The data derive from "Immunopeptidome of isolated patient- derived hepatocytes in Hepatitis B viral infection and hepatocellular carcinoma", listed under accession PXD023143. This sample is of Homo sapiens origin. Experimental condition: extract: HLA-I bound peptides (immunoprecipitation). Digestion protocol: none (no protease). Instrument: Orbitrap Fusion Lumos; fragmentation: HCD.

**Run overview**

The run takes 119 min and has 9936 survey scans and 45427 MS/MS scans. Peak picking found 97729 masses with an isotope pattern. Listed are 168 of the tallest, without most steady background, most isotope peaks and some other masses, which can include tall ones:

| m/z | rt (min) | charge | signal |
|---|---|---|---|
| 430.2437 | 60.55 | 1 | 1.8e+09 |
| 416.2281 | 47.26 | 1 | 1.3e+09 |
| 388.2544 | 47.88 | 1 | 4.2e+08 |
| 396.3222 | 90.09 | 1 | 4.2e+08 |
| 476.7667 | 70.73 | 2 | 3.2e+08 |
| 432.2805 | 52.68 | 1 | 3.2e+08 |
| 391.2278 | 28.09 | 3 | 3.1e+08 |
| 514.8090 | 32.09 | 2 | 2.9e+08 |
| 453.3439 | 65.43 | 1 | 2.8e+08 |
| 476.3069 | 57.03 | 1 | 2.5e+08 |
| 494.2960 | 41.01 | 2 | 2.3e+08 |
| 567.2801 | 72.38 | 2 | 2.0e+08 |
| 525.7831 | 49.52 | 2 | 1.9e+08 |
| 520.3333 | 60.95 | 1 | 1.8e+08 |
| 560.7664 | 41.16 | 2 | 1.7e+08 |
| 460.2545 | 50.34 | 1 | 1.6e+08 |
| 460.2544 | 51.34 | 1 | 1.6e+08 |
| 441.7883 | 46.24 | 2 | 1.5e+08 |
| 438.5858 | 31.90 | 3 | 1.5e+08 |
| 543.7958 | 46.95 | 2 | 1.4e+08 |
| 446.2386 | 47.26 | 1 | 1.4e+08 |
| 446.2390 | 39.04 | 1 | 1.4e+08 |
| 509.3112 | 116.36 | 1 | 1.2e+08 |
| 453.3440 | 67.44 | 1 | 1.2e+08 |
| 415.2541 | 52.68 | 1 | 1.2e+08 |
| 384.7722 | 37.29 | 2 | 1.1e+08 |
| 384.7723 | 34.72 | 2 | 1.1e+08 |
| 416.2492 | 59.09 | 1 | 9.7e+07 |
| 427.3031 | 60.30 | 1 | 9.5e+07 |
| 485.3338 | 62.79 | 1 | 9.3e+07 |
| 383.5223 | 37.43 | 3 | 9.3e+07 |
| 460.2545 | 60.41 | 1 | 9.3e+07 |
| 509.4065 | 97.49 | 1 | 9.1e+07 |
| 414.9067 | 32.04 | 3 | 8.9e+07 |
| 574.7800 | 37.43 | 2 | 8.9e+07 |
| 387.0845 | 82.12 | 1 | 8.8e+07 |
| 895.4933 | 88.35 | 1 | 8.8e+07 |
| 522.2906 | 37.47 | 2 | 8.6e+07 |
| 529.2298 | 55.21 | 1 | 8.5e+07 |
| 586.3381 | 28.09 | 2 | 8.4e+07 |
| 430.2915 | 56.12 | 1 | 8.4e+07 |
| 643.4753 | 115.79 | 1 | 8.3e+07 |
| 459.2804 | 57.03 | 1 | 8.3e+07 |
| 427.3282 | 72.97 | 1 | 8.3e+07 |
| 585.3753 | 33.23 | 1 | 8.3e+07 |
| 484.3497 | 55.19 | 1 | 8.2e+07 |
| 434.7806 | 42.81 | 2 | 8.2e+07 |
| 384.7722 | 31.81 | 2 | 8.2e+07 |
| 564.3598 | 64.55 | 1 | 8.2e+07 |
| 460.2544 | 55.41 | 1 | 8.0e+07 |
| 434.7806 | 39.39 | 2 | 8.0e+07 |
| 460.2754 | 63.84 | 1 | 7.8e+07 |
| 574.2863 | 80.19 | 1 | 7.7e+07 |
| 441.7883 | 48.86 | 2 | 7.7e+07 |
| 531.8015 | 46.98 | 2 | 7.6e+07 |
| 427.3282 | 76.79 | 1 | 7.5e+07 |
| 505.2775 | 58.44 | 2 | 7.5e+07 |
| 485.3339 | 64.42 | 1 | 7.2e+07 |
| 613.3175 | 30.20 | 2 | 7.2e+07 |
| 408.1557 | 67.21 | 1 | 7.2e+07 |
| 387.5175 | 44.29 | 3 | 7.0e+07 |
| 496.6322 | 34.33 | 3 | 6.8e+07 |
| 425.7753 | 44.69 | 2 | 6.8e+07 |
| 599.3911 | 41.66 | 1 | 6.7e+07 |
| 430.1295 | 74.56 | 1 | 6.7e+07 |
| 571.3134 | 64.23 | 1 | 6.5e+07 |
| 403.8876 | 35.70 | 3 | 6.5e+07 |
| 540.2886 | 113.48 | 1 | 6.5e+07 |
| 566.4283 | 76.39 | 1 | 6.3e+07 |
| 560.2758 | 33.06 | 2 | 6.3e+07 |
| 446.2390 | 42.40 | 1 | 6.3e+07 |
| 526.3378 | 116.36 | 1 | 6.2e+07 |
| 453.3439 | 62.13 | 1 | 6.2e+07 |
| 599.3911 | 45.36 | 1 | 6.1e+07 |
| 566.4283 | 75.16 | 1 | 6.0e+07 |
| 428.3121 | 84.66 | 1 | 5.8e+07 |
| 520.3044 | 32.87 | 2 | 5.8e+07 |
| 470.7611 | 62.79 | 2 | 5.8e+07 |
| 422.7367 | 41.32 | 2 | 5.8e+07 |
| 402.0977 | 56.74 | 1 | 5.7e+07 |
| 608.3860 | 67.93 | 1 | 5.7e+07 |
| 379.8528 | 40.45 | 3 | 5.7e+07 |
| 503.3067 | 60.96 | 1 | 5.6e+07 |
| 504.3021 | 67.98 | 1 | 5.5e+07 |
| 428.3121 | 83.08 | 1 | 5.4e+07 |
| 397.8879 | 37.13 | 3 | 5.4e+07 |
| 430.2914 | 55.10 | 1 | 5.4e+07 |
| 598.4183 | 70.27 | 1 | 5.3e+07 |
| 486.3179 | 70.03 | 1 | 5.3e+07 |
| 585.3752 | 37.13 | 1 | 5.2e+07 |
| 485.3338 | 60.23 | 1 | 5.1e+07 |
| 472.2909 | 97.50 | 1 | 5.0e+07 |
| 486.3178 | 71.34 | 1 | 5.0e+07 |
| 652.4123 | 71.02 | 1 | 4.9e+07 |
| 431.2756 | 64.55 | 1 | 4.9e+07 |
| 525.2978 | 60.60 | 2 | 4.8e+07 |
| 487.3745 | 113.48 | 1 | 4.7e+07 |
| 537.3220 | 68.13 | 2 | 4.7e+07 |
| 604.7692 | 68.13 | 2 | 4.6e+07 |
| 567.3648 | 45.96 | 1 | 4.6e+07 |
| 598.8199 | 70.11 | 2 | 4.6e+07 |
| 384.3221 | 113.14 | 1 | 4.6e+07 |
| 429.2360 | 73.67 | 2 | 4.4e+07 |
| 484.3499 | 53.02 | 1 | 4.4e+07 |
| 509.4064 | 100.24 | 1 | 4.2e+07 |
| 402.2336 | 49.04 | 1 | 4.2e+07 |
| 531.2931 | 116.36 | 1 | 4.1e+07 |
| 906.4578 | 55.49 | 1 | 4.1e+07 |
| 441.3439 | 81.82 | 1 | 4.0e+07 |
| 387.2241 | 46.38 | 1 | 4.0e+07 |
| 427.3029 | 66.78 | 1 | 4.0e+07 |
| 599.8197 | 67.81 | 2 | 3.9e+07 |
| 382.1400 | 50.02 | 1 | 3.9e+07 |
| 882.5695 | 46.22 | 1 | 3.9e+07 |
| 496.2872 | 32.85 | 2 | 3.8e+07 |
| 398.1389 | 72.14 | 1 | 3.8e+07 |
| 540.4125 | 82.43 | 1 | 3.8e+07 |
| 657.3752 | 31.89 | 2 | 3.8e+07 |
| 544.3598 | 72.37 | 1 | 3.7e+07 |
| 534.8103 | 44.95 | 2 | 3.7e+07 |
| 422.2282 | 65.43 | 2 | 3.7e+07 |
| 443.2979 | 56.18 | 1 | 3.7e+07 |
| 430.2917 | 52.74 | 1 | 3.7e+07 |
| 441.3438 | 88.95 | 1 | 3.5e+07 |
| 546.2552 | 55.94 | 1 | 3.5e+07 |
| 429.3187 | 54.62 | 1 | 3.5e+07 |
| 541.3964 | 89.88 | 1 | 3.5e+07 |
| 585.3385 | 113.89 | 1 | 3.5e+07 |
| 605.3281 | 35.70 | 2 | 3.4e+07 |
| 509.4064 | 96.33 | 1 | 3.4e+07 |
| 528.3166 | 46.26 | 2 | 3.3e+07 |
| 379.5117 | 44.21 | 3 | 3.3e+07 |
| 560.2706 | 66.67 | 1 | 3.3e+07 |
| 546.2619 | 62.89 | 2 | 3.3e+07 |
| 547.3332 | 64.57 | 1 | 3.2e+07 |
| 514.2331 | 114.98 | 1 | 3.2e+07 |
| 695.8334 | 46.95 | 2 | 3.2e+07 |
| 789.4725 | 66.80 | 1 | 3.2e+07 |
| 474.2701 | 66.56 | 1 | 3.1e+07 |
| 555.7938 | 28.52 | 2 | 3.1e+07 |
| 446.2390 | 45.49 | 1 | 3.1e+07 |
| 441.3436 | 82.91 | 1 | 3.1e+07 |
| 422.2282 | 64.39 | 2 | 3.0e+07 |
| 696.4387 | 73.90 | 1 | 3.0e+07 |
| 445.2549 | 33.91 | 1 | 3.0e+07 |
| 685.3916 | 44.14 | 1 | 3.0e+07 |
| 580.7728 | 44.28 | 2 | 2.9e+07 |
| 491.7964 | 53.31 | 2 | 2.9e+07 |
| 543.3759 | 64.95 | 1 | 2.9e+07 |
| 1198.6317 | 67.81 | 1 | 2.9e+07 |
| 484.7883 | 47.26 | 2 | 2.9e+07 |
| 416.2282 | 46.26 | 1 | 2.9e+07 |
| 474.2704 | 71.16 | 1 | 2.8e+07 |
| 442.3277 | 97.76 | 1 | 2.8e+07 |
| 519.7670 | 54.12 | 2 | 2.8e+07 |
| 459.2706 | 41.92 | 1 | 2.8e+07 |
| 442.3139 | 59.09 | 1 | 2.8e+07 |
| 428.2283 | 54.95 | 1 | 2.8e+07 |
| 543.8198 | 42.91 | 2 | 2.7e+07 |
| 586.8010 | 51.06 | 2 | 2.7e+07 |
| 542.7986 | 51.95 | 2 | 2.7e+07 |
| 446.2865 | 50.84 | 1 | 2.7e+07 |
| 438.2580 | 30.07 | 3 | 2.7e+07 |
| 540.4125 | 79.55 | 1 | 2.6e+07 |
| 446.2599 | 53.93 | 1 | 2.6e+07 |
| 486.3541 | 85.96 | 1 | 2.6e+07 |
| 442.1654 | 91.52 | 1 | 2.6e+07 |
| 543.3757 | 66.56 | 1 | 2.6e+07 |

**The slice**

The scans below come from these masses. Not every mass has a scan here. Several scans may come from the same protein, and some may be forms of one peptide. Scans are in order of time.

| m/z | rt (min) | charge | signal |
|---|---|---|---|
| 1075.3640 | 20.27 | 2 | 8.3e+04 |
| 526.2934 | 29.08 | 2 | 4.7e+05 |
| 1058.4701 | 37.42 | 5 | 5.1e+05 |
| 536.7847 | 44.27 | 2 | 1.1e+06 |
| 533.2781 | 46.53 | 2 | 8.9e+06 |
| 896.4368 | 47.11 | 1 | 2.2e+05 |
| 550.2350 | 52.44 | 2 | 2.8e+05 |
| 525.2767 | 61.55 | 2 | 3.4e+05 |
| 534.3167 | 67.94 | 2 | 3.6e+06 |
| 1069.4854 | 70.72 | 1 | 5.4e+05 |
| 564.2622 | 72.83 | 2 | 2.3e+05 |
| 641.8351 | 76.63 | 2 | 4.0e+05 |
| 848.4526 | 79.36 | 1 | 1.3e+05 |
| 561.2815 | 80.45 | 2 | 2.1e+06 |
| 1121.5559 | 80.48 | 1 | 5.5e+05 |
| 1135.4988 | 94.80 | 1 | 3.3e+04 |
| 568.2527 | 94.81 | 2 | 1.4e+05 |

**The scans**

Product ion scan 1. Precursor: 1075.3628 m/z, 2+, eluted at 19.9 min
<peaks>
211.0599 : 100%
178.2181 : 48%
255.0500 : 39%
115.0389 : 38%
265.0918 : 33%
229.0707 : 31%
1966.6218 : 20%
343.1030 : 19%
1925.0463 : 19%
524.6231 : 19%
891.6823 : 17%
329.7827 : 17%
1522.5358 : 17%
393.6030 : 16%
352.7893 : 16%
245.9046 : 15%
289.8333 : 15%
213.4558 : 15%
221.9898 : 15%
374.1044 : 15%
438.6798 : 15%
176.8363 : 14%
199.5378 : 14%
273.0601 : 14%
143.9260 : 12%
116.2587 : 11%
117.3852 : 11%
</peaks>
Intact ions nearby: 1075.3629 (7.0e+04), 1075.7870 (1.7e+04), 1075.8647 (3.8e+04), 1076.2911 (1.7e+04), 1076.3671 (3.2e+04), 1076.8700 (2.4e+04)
Identified fragments: none made
Sequences that fit: unknown

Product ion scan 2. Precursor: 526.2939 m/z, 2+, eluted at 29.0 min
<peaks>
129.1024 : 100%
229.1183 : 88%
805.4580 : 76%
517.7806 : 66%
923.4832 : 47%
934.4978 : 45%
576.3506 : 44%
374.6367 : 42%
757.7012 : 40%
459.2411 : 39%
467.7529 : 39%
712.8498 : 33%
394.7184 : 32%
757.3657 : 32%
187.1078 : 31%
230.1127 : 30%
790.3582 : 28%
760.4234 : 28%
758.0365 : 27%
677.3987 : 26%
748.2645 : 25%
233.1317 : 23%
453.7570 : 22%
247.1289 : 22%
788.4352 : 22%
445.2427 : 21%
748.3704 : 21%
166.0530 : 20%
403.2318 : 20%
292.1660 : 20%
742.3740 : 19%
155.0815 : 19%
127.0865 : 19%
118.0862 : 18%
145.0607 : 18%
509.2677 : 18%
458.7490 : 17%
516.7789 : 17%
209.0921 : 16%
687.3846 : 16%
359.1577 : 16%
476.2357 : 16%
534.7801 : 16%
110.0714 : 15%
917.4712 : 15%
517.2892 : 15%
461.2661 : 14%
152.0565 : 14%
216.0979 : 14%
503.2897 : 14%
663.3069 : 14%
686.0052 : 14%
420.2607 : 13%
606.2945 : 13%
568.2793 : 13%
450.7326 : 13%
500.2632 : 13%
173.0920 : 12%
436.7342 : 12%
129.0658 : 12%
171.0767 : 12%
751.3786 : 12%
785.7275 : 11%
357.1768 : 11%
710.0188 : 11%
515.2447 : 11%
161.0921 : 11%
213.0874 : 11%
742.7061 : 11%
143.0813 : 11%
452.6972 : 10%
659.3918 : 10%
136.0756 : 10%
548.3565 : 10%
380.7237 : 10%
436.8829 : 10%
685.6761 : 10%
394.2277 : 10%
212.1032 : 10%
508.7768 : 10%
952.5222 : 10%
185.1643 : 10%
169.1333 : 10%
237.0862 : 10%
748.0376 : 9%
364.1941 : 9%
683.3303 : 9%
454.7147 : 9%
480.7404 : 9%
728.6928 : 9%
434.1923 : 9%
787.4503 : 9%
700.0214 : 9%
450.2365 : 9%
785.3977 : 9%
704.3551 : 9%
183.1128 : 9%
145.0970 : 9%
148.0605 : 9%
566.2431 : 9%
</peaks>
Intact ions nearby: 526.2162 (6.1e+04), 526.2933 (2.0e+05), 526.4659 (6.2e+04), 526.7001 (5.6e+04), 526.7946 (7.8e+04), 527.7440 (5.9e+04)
Identified fragments: [(118.0862, "y1"), (247.1289, "y2"), (476.2357, "y4"), (760.4234, "y7"), (923.4832, "y8"), (292.1660, "b2"), (420.2607, "b3"), (576.3506, "b5"), (677.3987, "b6"), (805.4580, "b7"), (403.2318, "b7(2+)"), (934.4978, "b8"), (467.7529, "b8(2+)"), (229.1183, "y2-H2O"), (357.1768, "y3-H2O"), (659.3918, "b6-H2O"), (787.4503, "b7-H2O"), (788.4352, "b7-NH3"), (394.2277, "b7-H2O(2+)"), (394.7184, "b7-NH3(2+)"), (917.4712, "b8-NH3"), (458.7490, "b8-H2O(2+)"), (459.2411, "b8-NH3(2+)"), (548.3565, "a5"), (517.2892, "prec-H2O(2+)"), (517.7806, "prec-NH3(2+)"), (359.1577, "int TQE"), (136.0756, "imm Y")]
Sequences that fit: {"KYKGVTQEV": 0.99}

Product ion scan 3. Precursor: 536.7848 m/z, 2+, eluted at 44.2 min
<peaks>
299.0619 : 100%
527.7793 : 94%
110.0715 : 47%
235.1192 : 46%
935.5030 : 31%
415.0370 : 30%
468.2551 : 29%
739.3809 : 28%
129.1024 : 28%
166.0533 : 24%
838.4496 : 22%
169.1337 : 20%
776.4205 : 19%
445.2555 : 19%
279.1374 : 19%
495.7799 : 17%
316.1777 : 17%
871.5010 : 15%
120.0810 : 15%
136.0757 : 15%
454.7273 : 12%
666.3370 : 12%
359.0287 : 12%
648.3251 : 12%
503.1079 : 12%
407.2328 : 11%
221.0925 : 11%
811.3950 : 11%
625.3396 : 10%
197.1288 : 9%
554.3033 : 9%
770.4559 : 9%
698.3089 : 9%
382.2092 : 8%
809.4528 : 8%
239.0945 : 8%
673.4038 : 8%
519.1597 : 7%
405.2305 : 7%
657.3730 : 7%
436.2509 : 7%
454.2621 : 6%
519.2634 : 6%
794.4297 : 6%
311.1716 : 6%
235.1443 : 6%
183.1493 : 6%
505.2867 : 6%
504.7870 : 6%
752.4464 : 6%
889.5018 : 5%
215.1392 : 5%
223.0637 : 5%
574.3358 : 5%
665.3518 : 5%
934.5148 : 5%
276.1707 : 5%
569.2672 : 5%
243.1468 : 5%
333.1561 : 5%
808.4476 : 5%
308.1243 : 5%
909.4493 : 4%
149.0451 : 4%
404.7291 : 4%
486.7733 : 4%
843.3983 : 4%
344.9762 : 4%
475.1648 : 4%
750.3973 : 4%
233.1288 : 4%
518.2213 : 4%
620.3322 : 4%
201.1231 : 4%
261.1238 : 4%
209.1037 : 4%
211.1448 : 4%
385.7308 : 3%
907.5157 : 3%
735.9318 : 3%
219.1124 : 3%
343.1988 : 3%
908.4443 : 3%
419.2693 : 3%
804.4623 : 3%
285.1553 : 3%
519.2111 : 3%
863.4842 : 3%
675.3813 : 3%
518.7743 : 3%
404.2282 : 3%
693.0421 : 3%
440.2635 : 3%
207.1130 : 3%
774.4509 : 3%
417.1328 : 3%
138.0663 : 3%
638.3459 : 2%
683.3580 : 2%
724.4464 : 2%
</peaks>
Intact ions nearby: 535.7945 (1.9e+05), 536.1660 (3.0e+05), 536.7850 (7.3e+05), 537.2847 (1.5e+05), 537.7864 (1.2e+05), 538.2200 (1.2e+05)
Identified fragments: [(166.0533, "y1"), (279.1374, "y2"), (407.2328, "y3"), (554.3033, "y4"), (625.3396, "y5"), (739.3809, "y6"), (838.4496, "y7"), (935.5030, "y8"), (468.2551, "y8(2+)"), (235.1192, "b2"), (519.2634, "b5"), (666.3370, "b6"), (794.4297, "b7"), (907.5157, "b8"), (454.2621, "b8(2+)"), (215.1392, "y2-CH4SO"), (675.3813, "y6-CH4SO"), (774.4509, "y7-CH4SO"), (871.5010, "y8-CH4SO"), (316.1777, "b3-H2O"), (648.3251, "b6-H2O"), (776.4205, "b7-H2O"), (889.5018, "b8-H2O"), (445.2555, "b8-H2O(2+)"), (638.3459, "a6"), (504.7870, "prec-CH4SO(2+)"), (527.7793, "prec-H2O(2+)"), (169.1337, "int PV-CO"), (197.1288, "int PV"), (219.1124, "int AF"), (276.1707, "int FK"), (285.1553, "int VNA"), (311.1716, "int PVN"), (333.1561, "int NAF"), (382.2092, "int PVNA"), (657.3730, "int PVNAFK"), (110.0715, "imm H"), (120.0810, "imm F"), (505.2867, "prec-CH4SO(2+)+i")]
Sequences that fit: {"HPVNAFKLM(ox)": 0.99}

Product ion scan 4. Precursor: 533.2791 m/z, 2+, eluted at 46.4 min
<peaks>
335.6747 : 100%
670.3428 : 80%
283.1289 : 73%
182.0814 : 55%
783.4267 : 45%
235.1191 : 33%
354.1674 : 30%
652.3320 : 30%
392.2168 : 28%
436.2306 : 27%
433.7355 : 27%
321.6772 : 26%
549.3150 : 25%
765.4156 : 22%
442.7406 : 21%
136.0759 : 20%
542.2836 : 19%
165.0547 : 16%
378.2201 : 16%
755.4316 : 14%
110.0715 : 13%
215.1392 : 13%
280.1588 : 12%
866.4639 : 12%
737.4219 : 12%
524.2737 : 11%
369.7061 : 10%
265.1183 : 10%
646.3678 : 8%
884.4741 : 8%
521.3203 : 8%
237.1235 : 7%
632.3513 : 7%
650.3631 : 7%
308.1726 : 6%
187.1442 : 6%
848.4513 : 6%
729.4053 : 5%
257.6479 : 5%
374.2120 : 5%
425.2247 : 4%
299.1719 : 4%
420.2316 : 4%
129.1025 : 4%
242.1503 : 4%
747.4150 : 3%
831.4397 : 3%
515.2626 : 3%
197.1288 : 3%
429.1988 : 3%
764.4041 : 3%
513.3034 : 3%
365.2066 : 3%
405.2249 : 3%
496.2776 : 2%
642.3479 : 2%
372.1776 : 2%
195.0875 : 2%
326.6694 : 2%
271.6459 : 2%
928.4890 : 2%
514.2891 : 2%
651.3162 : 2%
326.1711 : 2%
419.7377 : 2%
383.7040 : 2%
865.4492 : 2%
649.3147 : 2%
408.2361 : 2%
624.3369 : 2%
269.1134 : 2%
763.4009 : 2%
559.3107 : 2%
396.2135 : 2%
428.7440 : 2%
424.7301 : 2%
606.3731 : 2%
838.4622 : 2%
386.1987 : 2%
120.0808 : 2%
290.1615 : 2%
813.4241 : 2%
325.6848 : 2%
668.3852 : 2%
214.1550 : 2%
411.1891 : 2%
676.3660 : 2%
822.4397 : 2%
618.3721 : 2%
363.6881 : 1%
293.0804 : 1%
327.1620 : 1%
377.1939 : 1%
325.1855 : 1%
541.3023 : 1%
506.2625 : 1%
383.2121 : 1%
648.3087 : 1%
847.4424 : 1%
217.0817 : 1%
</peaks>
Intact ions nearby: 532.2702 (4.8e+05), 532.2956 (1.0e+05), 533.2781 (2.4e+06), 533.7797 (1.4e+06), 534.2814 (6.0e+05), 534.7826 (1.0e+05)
Identified fragments: [(182.0814, "y1"), (283.1289, "y2"), (396.2135, "y3"), (524.2737, "y4"), (831.4397, "y7"), (928.4890, "y8"), (235.1191, "b2"), (372.1776, "b3"), (429.1988, "b4"), (542.2836, "b5"), (271.6459, "b5(2+)"), (670.3428, "b6"), (335.6747, "b6(2+)"), (783.4267, "b7"), (392.2168, "b7(2+)"), (884.4741, "b8"), (442.7406, "b8(2+)"), (265.1183, "y2-H2O"), (506.2625, "y4-H2O"), (676.3660, "y6-H2O"), (813.4241, "y7-H2O"), (354.1674, "b3-H2O"), (411.1891, "b4-H2O"), (652.3320, "b6-H2O"), (326.6694, "b6-H2O(2+)"), (327.1620, "b6-NH3(2+)"), (765.4156, "b7-H2O"), (383.2121, "b7-H2O(2+)"), (383.7040, "b7-NH3(2+)"), (866.4639, "b8-H2O"), (433.7355, "b8-H2O(2+)"), (514.2891, "a5"), (642.3479, "a6"), (755.4316, "a7"), (187.1442, "int IT-CO"), (195.0875, "int HG"), (197.1288, "int IT-H2O"), (214.1550, "int LQ-CO"), (215.1392, "int IT"), (242.1503, "int LQ"), (299.1719, "int GLQ"), (308.1726, "int HGL"), (405.2249, "int PHGL"), (436.2306, "int HGLQ"), (646.3678, "int PHGLQI"), (110.0715, "imm H"), (136.0759, "imm Y")]
Sequences that fit: {"HPHGLQITY": 0.99}

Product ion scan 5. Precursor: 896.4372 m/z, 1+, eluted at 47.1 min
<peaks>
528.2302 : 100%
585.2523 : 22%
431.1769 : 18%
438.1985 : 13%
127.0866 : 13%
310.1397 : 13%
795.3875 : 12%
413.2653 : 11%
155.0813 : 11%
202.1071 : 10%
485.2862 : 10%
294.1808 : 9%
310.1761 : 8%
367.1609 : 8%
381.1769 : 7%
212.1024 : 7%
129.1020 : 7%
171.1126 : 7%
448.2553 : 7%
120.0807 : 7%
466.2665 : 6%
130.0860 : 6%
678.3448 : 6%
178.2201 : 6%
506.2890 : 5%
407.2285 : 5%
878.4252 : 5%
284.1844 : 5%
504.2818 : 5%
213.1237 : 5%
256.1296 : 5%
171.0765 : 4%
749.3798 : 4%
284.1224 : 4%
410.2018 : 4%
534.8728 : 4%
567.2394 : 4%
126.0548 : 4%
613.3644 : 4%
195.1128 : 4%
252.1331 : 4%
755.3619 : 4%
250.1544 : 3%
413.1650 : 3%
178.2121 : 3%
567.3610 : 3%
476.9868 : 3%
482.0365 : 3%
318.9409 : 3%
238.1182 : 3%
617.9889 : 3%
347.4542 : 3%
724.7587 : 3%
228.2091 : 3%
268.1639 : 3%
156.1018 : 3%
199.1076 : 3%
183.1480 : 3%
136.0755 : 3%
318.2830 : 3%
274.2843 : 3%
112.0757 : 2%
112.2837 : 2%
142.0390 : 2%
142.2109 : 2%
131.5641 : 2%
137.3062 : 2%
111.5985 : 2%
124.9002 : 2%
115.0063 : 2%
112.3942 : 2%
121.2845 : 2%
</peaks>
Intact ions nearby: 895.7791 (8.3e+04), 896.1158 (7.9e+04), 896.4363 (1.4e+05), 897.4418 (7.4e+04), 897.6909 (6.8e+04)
Identified fragments: [(431.1769, "y4"), (528.2302, "y5"), (585.2523, "y6"), (795.3875, "y8"), (199.1076, "b2"), (466.2665, "b5"), (678.3448, "b7"), (749.3798, "b8"), (413.1650, "y4-H2O"), (567.2394, "y6-H2O"), (448.2553, "b5-H2O"), (171.1126, "a2"), (878.4252, "prec-H2O"), (127.0866, "int GP-CO"), (155.0813, "int GP"), (195.1128, "int PP"), (252.1331, "int GPP"), (268.1639, "int PLG"), (284.1224, "int PDA"), (310.1397, "int PPD"), (367.1609, "int GPPD"), (381.1769, "int PPDA")]
Sequences that fit: {"TPLGPPDAE": 0.99}

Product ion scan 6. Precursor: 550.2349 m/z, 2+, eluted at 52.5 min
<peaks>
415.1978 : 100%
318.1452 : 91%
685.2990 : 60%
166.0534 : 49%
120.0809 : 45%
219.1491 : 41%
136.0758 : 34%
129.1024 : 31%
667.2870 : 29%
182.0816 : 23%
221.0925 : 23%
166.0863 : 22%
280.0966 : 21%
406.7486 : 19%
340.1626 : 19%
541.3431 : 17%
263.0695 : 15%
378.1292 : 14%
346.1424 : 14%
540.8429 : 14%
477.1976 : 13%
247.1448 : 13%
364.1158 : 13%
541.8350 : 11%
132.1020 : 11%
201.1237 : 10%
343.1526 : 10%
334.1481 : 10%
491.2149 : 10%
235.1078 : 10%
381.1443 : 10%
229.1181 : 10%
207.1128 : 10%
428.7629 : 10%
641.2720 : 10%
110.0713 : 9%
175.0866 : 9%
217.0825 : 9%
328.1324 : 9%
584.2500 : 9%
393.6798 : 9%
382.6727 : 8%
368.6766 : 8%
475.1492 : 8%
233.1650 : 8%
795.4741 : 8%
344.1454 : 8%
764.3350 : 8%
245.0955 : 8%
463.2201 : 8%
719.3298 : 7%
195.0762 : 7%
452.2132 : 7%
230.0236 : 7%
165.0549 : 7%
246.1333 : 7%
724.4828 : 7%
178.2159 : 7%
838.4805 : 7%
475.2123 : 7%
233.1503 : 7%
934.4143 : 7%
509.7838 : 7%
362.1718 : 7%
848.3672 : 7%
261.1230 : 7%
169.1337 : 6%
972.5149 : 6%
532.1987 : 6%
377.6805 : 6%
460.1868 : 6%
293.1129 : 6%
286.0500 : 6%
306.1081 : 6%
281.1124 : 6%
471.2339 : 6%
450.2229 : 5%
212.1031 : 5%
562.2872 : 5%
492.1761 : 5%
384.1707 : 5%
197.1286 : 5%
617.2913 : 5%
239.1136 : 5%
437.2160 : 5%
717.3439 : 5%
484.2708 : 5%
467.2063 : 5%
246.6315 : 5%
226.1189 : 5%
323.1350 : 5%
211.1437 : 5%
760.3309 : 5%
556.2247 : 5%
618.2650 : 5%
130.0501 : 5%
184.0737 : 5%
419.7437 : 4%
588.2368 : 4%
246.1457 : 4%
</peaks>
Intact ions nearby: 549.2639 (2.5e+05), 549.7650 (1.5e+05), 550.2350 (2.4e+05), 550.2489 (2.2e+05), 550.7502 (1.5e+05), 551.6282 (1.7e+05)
Identified fragments: [(166.0534, "y1"), (280.0966, "y2"), (381.1443, "y3"), (247.1448, "b2"), (362.1718, "b3"), (477.1976, "b4"), (719.3298, "b6"), (934.4143, "b8"), (263.0695, "y2-NH3"), (364.1158, "y3-NH3"), (492.1761, "y4-H2O"), (219.1491, "a2"), (120.0809, "imm F")]
Sequences that fit: {"VFDDIETNM(ox)": 0.99}

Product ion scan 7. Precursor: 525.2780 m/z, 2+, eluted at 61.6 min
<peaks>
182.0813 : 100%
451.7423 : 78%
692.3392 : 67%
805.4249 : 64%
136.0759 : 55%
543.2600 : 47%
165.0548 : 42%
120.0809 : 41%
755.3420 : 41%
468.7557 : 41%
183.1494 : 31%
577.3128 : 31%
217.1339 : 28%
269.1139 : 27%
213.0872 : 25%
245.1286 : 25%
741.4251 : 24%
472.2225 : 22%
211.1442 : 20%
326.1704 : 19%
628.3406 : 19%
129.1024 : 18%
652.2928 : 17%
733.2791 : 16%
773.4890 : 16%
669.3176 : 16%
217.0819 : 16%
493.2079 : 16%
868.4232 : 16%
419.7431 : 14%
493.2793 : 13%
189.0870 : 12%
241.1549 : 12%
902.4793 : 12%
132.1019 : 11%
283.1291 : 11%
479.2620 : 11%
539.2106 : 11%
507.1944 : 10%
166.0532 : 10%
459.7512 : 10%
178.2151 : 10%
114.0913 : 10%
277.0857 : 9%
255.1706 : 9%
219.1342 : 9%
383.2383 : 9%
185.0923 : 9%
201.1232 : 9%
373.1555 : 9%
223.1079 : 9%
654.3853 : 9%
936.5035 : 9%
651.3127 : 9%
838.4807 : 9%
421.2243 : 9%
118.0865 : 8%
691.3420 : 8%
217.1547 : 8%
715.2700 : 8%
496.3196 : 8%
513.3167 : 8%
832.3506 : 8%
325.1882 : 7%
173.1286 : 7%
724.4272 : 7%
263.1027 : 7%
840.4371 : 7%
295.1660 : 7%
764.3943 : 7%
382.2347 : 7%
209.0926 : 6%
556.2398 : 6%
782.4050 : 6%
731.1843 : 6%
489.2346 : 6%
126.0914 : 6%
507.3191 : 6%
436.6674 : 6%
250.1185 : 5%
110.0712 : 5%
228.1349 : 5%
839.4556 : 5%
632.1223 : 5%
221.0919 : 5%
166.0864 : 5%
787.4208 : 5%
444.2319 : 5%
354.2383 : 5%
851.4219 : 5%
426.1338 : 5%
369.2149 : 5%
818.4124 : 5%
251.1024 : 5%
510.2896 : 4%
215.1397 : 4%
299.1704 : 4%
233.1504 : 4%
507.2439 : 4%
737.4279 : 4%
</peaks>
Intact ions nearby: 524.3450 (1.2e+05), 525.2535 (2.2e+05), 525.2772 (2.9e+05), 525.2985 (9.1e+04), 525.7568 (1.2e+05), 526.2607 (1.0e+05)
Identified fragments: [(166.0532, "y1"), (421.2243, "y3"), (577.3128, "y5"), (692.3392, "y6"), (805.4249, "y7"), (902.4793, "y8"), (451.7423, "y8(2+)"), (245.1286, "b2"), (513.3167, "y5-CH4SO"), (628.3406, "y6-CH4SO"), (741.4251, "y7-CH4SO"), (787.4208, "y7-H2O"), (838.4807, "y8-CH4SO"), (419.7431, "y8-CH4SO(2+)"), (217.1339, "a2"), (493.2793, "prec-CH4SO(2+)"), (326.1704, "int PLD"), (120.0809, "imm F")]
Sequences that fit: {"FPLDGVVRM(ox)": 0.99}

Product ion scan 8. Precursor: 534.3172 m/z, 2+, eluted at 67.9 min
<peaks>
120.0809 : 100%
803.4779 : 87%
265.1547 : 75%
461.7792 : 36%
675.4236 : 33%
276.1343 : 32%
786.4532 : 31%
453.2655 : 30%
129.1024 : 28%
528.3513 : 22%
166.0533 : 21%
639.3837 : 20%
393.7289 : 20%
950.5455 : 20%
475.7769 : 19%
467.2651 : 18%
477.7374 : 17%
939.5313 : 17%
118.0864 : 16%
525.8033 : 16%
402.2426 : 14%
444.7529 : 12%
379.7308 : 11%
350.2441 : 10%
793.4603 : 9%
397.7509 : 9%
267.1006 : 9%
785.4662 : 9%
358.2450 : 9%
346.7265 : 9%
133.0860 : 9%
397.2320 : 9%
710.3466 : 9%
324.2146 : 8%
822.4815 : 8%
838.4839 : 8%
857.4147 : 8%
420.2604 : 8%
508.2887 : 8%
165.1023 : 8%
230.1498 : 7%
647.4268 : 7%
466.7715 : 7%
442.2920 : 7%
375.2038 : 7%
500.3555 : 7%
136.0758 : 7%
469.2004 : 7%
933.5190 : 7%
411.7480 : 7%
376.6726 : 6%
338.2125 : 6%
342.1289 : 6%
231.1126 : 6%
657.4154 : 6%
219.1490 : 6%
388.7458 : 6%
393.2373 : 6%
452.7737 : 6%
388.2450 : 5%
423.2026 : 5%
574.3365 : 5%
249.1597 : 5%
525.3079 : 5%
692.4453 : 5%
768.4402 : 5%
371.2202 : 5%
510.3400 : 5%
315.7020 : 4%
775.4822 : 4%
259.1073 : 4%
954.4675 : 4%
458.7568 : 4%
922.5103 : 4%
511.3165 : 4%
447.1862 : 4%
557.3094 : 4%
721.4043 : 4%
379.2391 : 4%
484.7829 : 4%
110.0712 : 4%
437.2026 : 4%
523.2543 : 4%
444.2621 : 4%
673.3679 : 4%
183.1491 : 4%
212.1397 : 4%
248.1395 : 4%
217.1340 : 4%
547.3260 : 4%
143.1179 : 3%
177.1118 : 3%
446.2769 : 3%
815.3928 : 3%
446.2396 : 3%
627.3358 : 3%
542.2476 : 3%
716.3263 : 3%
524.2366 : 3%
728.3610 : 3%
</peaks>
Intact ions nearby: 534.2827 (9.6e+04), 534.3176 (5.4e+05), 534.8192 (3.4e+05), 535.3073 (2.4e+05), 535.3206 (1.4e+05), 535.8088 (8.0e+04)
Identified fragments: [(118.0864, "y1"), (265.1547, "y2"), (838.4839, "y7"), (939.5313, "y8"), (230.1498, "b2"), (358.2450, "b3"), (528.3513, "b5"), (675.4236, "b6"), (338.2125, "b6(2+)"), (803.4779, "b7"), (402.2426, "b7(2+)"), (950.5455, "b8"), (475.7769, "b8(2+)"), (375.2038, "y3-H2O"), (523.2543, "y4-NH3"), (922.5103, "y8-NH3"), (212.1397, "b2-H2O"), (510.3400, "b5-H2O"), (657.4154, "b6-H2O"), (785.4662, "b7-H2O"), (786.4532, "b7-NH3"), (393.2373, "b7-H2O(2+)"), (393.7289, "b7-NH3(2+)"), (933.5190, "b8-NH3"), (466.7715, "b8-H2O(2+)"), (467.2651, "b8-NH3(2+)"), (500.3555, "a5"), (647.4268, "a6"), (775.4822, "a7"), (525.3079, "prec-H2O(2+)"), (525.8033, "prec-NH3(2+)"), (248.1395, "int FQ-CO"), (276.1343, "int FQ"), (423.2026, "int FQF"), (446.2396, "int GIFQ"), (446.2769, "int KGIF"), (120.0809, "imm F")]
Sequences that fit: {"KTKGIFQFV": 0.99}

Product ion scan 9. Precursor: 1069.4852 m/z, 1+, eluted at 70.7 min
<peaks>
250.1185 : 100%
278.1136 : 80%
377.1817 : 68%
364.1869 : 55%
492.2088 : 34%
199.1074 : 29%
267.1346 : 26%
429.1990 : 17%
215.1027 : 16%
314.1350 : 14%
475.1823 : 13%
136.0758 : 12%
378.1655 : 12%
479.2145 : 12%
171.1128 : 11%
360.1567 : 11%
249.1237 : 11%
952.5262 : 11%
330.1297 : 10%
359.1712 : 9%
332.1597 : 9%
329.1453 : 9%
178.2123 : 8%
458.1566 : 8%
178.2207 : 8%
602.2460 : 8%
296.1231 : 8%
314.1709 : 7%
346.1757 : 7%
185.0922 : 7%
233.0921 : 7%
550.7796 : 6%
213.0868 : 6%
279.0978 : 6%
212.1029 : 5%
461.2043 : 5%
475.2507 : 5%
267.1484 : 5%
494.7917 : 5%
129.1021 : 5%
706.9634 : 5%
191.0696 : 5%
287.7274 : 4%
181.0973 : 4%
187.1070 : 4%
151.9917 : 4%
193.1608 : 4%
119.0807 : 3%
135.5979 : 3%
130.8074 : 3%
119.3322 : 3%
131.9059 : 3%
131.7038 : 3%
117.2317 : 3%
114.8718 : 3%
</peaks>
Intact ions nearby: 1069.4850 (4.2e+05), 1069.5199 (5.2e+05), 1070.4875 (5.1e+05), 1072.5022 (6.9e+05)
Identified fragments: [(267.1346, "y2"), (364.1869, "y3"), (479.2145, "y4"), (278.1136, "b2"), (377.1817, "b3"), (492.2088, "b4"), (249.1237, "y2-H2O"), (346.1757, "y3-H2O"), (461.2043, "y4-H2O"), (475.1823, "b4-NH3"), (250.1185, "a2"), (171.1128, "int PT-CO"), (181.0973, "int PT-H2O"), (185.0922, "int DP-CO"), (187.1070, "int VD-CO"), (199.1074, "int PT"), (213.0868, "int DP"), (215.1027, "int VD"), (296.1231, "int DPT-H2O"), (314.1350, "int DPT"), (314.1709, "int VDV"), (330.1297, "int DVD"), (378.1655, "int YVD"), (429.1990, "int VDVD"), (136.0758, "imm Y")]
Sequences that fit: {"NYVDVDPTF": 0.99}

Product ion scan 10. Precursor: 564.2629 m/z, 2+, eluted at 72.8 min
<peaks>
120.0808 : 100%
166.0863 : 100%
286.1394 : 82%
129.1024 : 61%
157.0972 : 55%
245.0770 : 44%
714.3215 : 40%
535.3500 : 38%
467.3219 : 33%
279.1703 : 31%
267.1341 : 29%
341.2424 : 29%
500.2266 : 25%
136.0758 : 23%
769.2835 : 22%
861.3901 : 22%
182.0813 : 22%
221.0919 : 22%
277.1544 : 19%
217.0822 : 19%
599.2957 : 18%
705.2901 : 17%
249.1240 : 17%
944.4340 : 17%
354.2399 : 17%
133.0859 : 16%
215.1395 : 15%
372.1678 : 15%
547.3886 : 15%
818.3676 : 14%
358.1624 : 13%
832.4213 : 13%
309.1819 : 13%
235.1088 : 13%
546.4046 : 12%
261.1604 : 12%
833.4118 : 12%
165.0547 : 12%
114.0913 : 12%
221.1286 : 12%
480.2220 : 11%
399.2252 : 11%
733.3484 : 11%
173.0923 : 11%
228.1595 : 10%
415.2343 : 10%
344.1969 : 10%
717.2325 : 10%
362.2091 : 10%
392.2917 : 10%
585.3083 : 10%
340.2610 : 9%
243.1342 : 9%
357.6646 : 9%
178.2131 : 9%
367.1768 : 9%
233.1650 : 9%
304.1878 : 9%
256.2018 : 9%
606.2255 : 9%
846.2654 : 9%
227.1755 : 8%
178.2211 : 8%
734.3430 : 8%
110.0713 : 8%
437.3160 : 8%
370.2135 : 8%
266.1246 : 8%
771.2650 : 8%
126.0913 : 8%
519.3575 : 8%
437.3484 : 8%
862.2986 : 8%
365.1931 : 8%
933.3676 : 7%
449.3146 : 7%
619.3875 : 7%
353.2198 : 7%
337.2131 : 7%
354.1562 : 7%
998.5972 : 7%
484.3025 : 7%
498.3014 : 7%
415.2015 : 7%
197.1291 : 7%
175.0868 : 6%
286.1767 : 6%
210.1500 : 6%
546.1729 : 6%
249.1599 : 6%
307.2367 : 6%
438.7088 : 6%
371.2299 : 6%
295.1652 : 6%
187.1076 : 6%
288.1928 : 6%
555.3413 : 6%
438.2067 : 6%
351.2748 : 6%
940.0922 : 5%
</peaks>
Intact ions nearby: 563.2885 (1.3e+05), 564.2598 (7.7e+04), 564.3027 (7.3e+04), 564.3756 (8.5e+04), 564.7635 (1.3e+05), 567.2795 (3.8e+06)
Identified fragments: [(166.0863, "y1"), (267.1341, "y2"), (235.1088, "b2"), (372.1678, "b3"), (500.2266, "b4"), (599.2957, "b5"), (714.3215, "b6"), (357.6646, "b6(2+)"), (861.3901, "b7"), (249.1240, "y2-H2O"), (438.2067, "y7-H2O(2+)"), (354.1562, "b3-H2O"), (944.4340, "b8-H2O"), (365.1931, "int HQV"), (480.2220, "int HQVD"), (110.0713, "imm H"), (120.0808, "imm F"), (438.7088, "y7-H2O(2+)+i")]
Sequences that fit: {"SFHQVDFTF": 0.99}

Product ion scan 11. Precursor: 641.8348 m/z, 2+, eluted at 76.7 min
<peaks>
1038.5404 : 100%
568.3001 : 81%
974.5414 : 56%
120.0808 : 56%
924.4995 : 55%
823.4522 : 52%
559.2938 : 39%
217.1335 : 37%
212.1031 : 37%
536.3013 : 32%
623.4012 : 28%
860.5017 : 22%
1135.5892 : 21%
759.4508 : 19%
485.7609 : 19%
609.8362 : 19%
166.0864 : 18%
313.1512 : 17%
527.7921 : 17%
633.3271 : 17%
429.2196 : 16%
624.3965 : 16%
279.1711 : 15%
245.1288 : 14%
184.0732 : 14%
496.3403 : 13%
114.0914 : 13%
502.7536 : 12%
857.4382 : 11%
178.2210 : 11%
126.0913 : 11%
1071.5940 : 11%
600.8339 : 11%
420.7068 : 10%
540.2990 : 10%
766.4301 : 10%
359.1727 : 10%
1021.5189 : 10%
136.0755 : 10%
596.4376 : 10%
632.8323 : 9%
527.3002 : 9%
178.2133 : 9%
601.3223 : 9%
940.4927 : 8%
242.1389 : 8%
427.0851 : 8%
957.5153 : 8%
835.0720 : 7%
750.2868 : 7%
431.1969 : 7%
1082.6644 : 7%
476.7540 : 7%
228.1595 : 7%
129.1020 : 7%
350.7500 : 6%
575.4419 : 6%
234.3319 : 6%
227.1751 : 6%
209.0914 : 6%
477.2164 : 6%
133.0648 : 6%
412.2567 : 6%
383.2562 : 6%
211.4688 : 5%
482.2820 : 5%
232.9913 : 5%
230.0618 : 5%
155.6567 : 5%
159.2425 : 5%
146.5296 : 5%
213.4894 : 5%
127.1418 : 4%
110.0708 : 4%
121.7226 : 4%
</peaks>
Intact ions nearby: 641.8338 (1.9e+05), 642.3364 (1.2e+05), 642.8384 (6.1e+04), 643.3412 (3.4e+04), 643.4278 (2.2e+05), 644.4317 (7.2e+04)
Identified fragments: [(166.0864, "y1"), (279.1711, "y2"), (766.4301, "y6"), (823.4522, "y7"), (924.4995, "y8"), (1038.5404, "y9"), (1135.5892, "y10"), (568.3001, "y10(2+)"), (245.1288, "b2"), (359.1727, "b3"), (502.7536, "b9(2+)"), (559.2938, "b10(2+)"), (759.4508, "y7-CH4SO"), (860.5017, "y8-CH4SO"), (974.5414, "y9-CH4SO"), (1021.5189, "y9-NH3"), (1071.5940, "y10-CH4SO"), (536.3013, "y10-CH4SO(2+)"), (217.1335, "a2"), (609.8362, "prec-CH4SO(2+)"), (632.8323, "prec-H2O(2+)"), (633.3271, "prec-NH3(2+)"), (212.1031, "int PN"), (313.1512, "int PNT"), (120.0808, "imm F")]
Sequences that fit: {"FPNTGARIM(ox)LF": 0.99}

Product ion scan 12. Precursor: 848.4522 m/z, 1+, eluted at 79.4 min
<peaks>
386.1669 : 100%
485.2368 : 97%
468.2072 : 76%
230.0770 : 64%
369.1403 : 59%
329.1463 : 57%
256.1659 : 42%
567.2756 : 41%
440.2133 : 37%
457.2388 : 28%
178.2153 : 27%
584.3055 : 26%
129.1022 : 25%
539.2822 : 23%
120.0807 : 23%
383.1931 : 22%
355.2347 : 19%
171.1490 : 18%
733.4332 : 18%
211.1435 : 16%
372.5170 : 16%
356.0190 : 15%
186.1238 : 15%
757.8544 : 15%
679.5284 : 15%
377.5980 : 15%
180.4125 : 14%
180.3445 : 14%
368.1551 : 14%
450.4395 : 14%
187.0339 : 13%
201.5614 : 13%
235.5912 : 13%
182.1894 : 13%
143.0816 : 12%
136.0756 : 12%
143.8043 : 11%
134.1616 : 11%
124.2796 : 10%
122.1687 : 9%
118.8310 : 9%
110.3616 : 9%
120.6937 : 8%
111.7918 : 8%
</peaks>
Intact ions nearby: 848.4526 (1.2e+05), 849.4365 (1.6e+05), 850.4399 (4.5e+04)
Identified fragments: [(733.4332, "y7"), (230.0770, "b2"), (329.1463, "b3"), (386.1669, "b4"), (485.2368, "b5"), (584.3055, "b6"), (368.1551, "b4-H2O"), (369.1403, "b4-NH3"), (468.2072, "b5-NH3"), (567.2756, "b6-NH3"), (457.2388, "a5"), (256.1659, "int VGV"), (355.2347, "int VGVV"), (120.0807, "imm F")]
Sequences that fit: {"DNVGVVVF": 0.99}

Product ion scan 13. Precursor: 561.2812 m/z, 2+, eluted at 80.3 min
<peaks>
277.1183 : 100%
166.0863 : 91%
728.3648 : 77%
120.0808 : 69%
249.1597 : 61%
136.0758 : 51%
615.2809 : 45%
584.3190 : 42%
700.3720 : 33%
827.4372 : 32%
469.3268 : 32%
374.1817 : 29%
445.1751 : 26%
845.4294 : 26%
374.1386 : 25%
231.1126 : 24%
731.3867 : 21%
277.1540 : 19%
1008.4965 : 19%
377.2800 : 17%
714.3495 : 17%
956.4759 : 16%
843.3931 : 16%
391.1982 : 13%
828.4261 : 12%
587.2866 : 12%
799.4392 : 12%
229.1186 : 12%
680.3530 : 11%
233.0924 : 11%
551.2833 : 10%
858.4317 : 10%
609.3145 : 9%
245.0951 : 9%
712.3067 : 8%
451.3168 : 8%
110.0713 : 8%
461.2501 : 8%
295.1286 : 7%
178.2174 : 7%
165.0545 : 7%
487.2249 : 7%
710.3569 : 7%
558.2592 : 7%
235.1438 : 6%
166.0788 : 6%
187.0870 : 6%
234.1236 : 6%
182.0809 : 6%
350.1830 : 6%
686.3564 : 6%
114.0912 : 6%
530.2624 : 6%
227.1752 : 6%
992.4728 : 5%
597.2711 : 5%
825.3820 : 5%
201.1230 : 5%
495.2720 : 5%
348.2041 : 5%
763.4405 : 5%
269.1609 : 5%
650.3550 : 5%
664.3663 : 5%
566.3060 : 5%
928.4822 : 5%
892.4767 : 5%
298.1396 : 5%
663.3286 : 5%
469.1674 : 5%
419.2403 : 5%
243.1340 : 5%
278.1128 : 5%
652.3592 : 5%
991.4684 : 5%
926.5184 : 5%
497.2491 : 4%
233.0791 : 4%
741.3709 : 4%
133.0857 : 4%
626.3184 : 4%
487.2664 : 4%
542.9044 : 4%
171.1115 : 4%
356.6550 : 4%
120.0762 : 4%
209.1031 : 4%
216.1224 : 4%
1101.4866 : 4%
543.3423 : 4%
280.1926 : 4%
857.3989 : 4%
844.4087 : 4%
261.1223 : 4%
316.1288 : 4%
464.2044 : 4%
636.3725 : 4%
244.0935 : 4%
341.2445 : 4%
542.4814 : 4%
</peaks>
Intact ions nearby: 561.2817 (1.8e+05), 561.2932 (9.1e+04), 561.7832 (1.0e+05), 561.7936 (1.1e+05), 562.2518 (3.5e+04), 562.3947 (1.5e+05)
Identified fragments: [(166.0863, "y1"), (295.1286, "y2"), (487.2249, "b4"), (558.2592, "b5"), (615.2809, "b6"), (728.3648, "b7"), (827.4372, "b8"), (956.4759, "b9"), (277.1183, "y2-H2O"), (551.2833, "b6-CH4SO"), (597.2711, "b6-H2O"), (664.3663, "b7-CH4SO"), (710.3569, "b7-H2O"), (763.4405, "b8-CH4SO"), (892.4767, "b9-CH4SO"), (530.2624, "a5"), (587.2866, "a6"), (700.3720, "a7"), (799.4392, "a8"), (928.4822, "a9"), (374.1386, "int PM(ox)E"), (445.1751, "int PM(ox)EA"), (120.0808, "imm F")]
Sequences that fit: {"LPM(ox)EAGLVEF": 0.99}

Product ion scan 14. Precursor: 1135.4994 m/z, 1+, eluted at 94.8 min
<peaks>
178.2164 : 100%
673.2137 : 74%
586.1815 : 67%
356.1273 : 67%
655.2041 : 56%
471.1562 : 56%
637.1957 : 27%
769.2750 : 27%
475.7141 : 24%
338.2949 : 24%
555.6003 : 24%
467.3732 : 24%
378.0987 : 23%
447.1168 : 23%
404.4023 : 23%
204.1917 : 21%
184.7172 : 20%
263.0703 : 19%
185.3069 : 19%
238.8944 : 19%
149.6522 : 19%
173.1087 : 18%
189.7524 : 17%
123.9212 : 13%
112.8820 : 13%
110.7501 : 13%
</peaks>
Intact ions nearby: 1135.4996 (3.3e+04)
Identified fragments: [(356.1273, "b3"), (471.1562, "b4"), (586.1815, "b5"), (673.2137, "b6"), (655.2041, "b6-H2O"), (769.2750, "b7-NH3"), (263.0703, "int M(ox)D"), (378.0987, "int M(ox)DD")]
Sequences that fit: {"(pyro)-QPM(ox)DDSLIAF": 0.90}

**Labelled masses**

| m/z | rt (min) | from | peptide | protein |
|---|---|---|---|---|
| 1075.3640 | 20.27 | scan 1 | unknown | - |
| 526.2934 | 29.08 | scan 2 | KYKGVTQEV | ATP11C |
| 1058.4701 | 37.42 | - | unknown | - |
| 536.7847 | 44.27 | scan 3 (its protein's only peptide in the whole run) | HPVNAFKLM(ox) | P4HA1 (rests on one peptide) |
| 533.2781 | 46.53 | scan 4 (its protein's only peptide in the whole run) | HPHGLQITY | ADAP2 (rests on one peptide) |
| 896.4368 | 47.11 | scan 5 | TPLGPPDAE | HLA-DQB1 |
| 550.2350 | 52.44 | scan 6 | VFDDIETNM(ox) | ATP11C |
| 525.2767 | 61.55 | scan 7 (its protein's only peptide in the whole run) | FPLDGVVRM(ox) | MCM3AP (rests on one peptide) |
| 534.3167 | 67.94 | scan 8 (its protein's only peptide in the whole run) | KTKGIFQFV | SPIC (rests on one peptide) |
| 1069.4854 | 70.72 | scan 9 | NYVDVDPTF | PCNX1 |
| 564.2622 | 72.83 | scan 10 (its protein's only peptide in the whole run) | SFHQVDFTF | TNFAIP8L1 (rests on one peptide) |
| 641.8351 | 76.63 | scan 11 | FPNTGARIM(ox)LF | SEC23B |
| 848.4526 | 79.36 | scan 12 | DNVGVVVF | ATP5F1A |
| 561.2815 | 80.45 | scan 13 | LPM(ox)EAGLVEF | LPCAT2 |
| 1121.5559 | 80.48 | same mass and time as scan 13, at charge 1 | LPM(ox)EAGLVEF | LPCAT2 |
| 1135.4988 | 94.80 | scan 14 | (pyro)-QPM(ox)DDSLIAF | GON4L |
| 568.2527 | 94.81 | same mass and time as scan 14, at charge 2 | (pyro)-QPM(ox)DDSLIAF | GON4L |

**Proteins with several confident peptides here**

- Scans 2 and 6: 2 peptides of Phospholipid-transporting ATPase IG (ATP11C, Q8NB49). These scans cover residues 433-441 and 635-643 of its 1132 residues.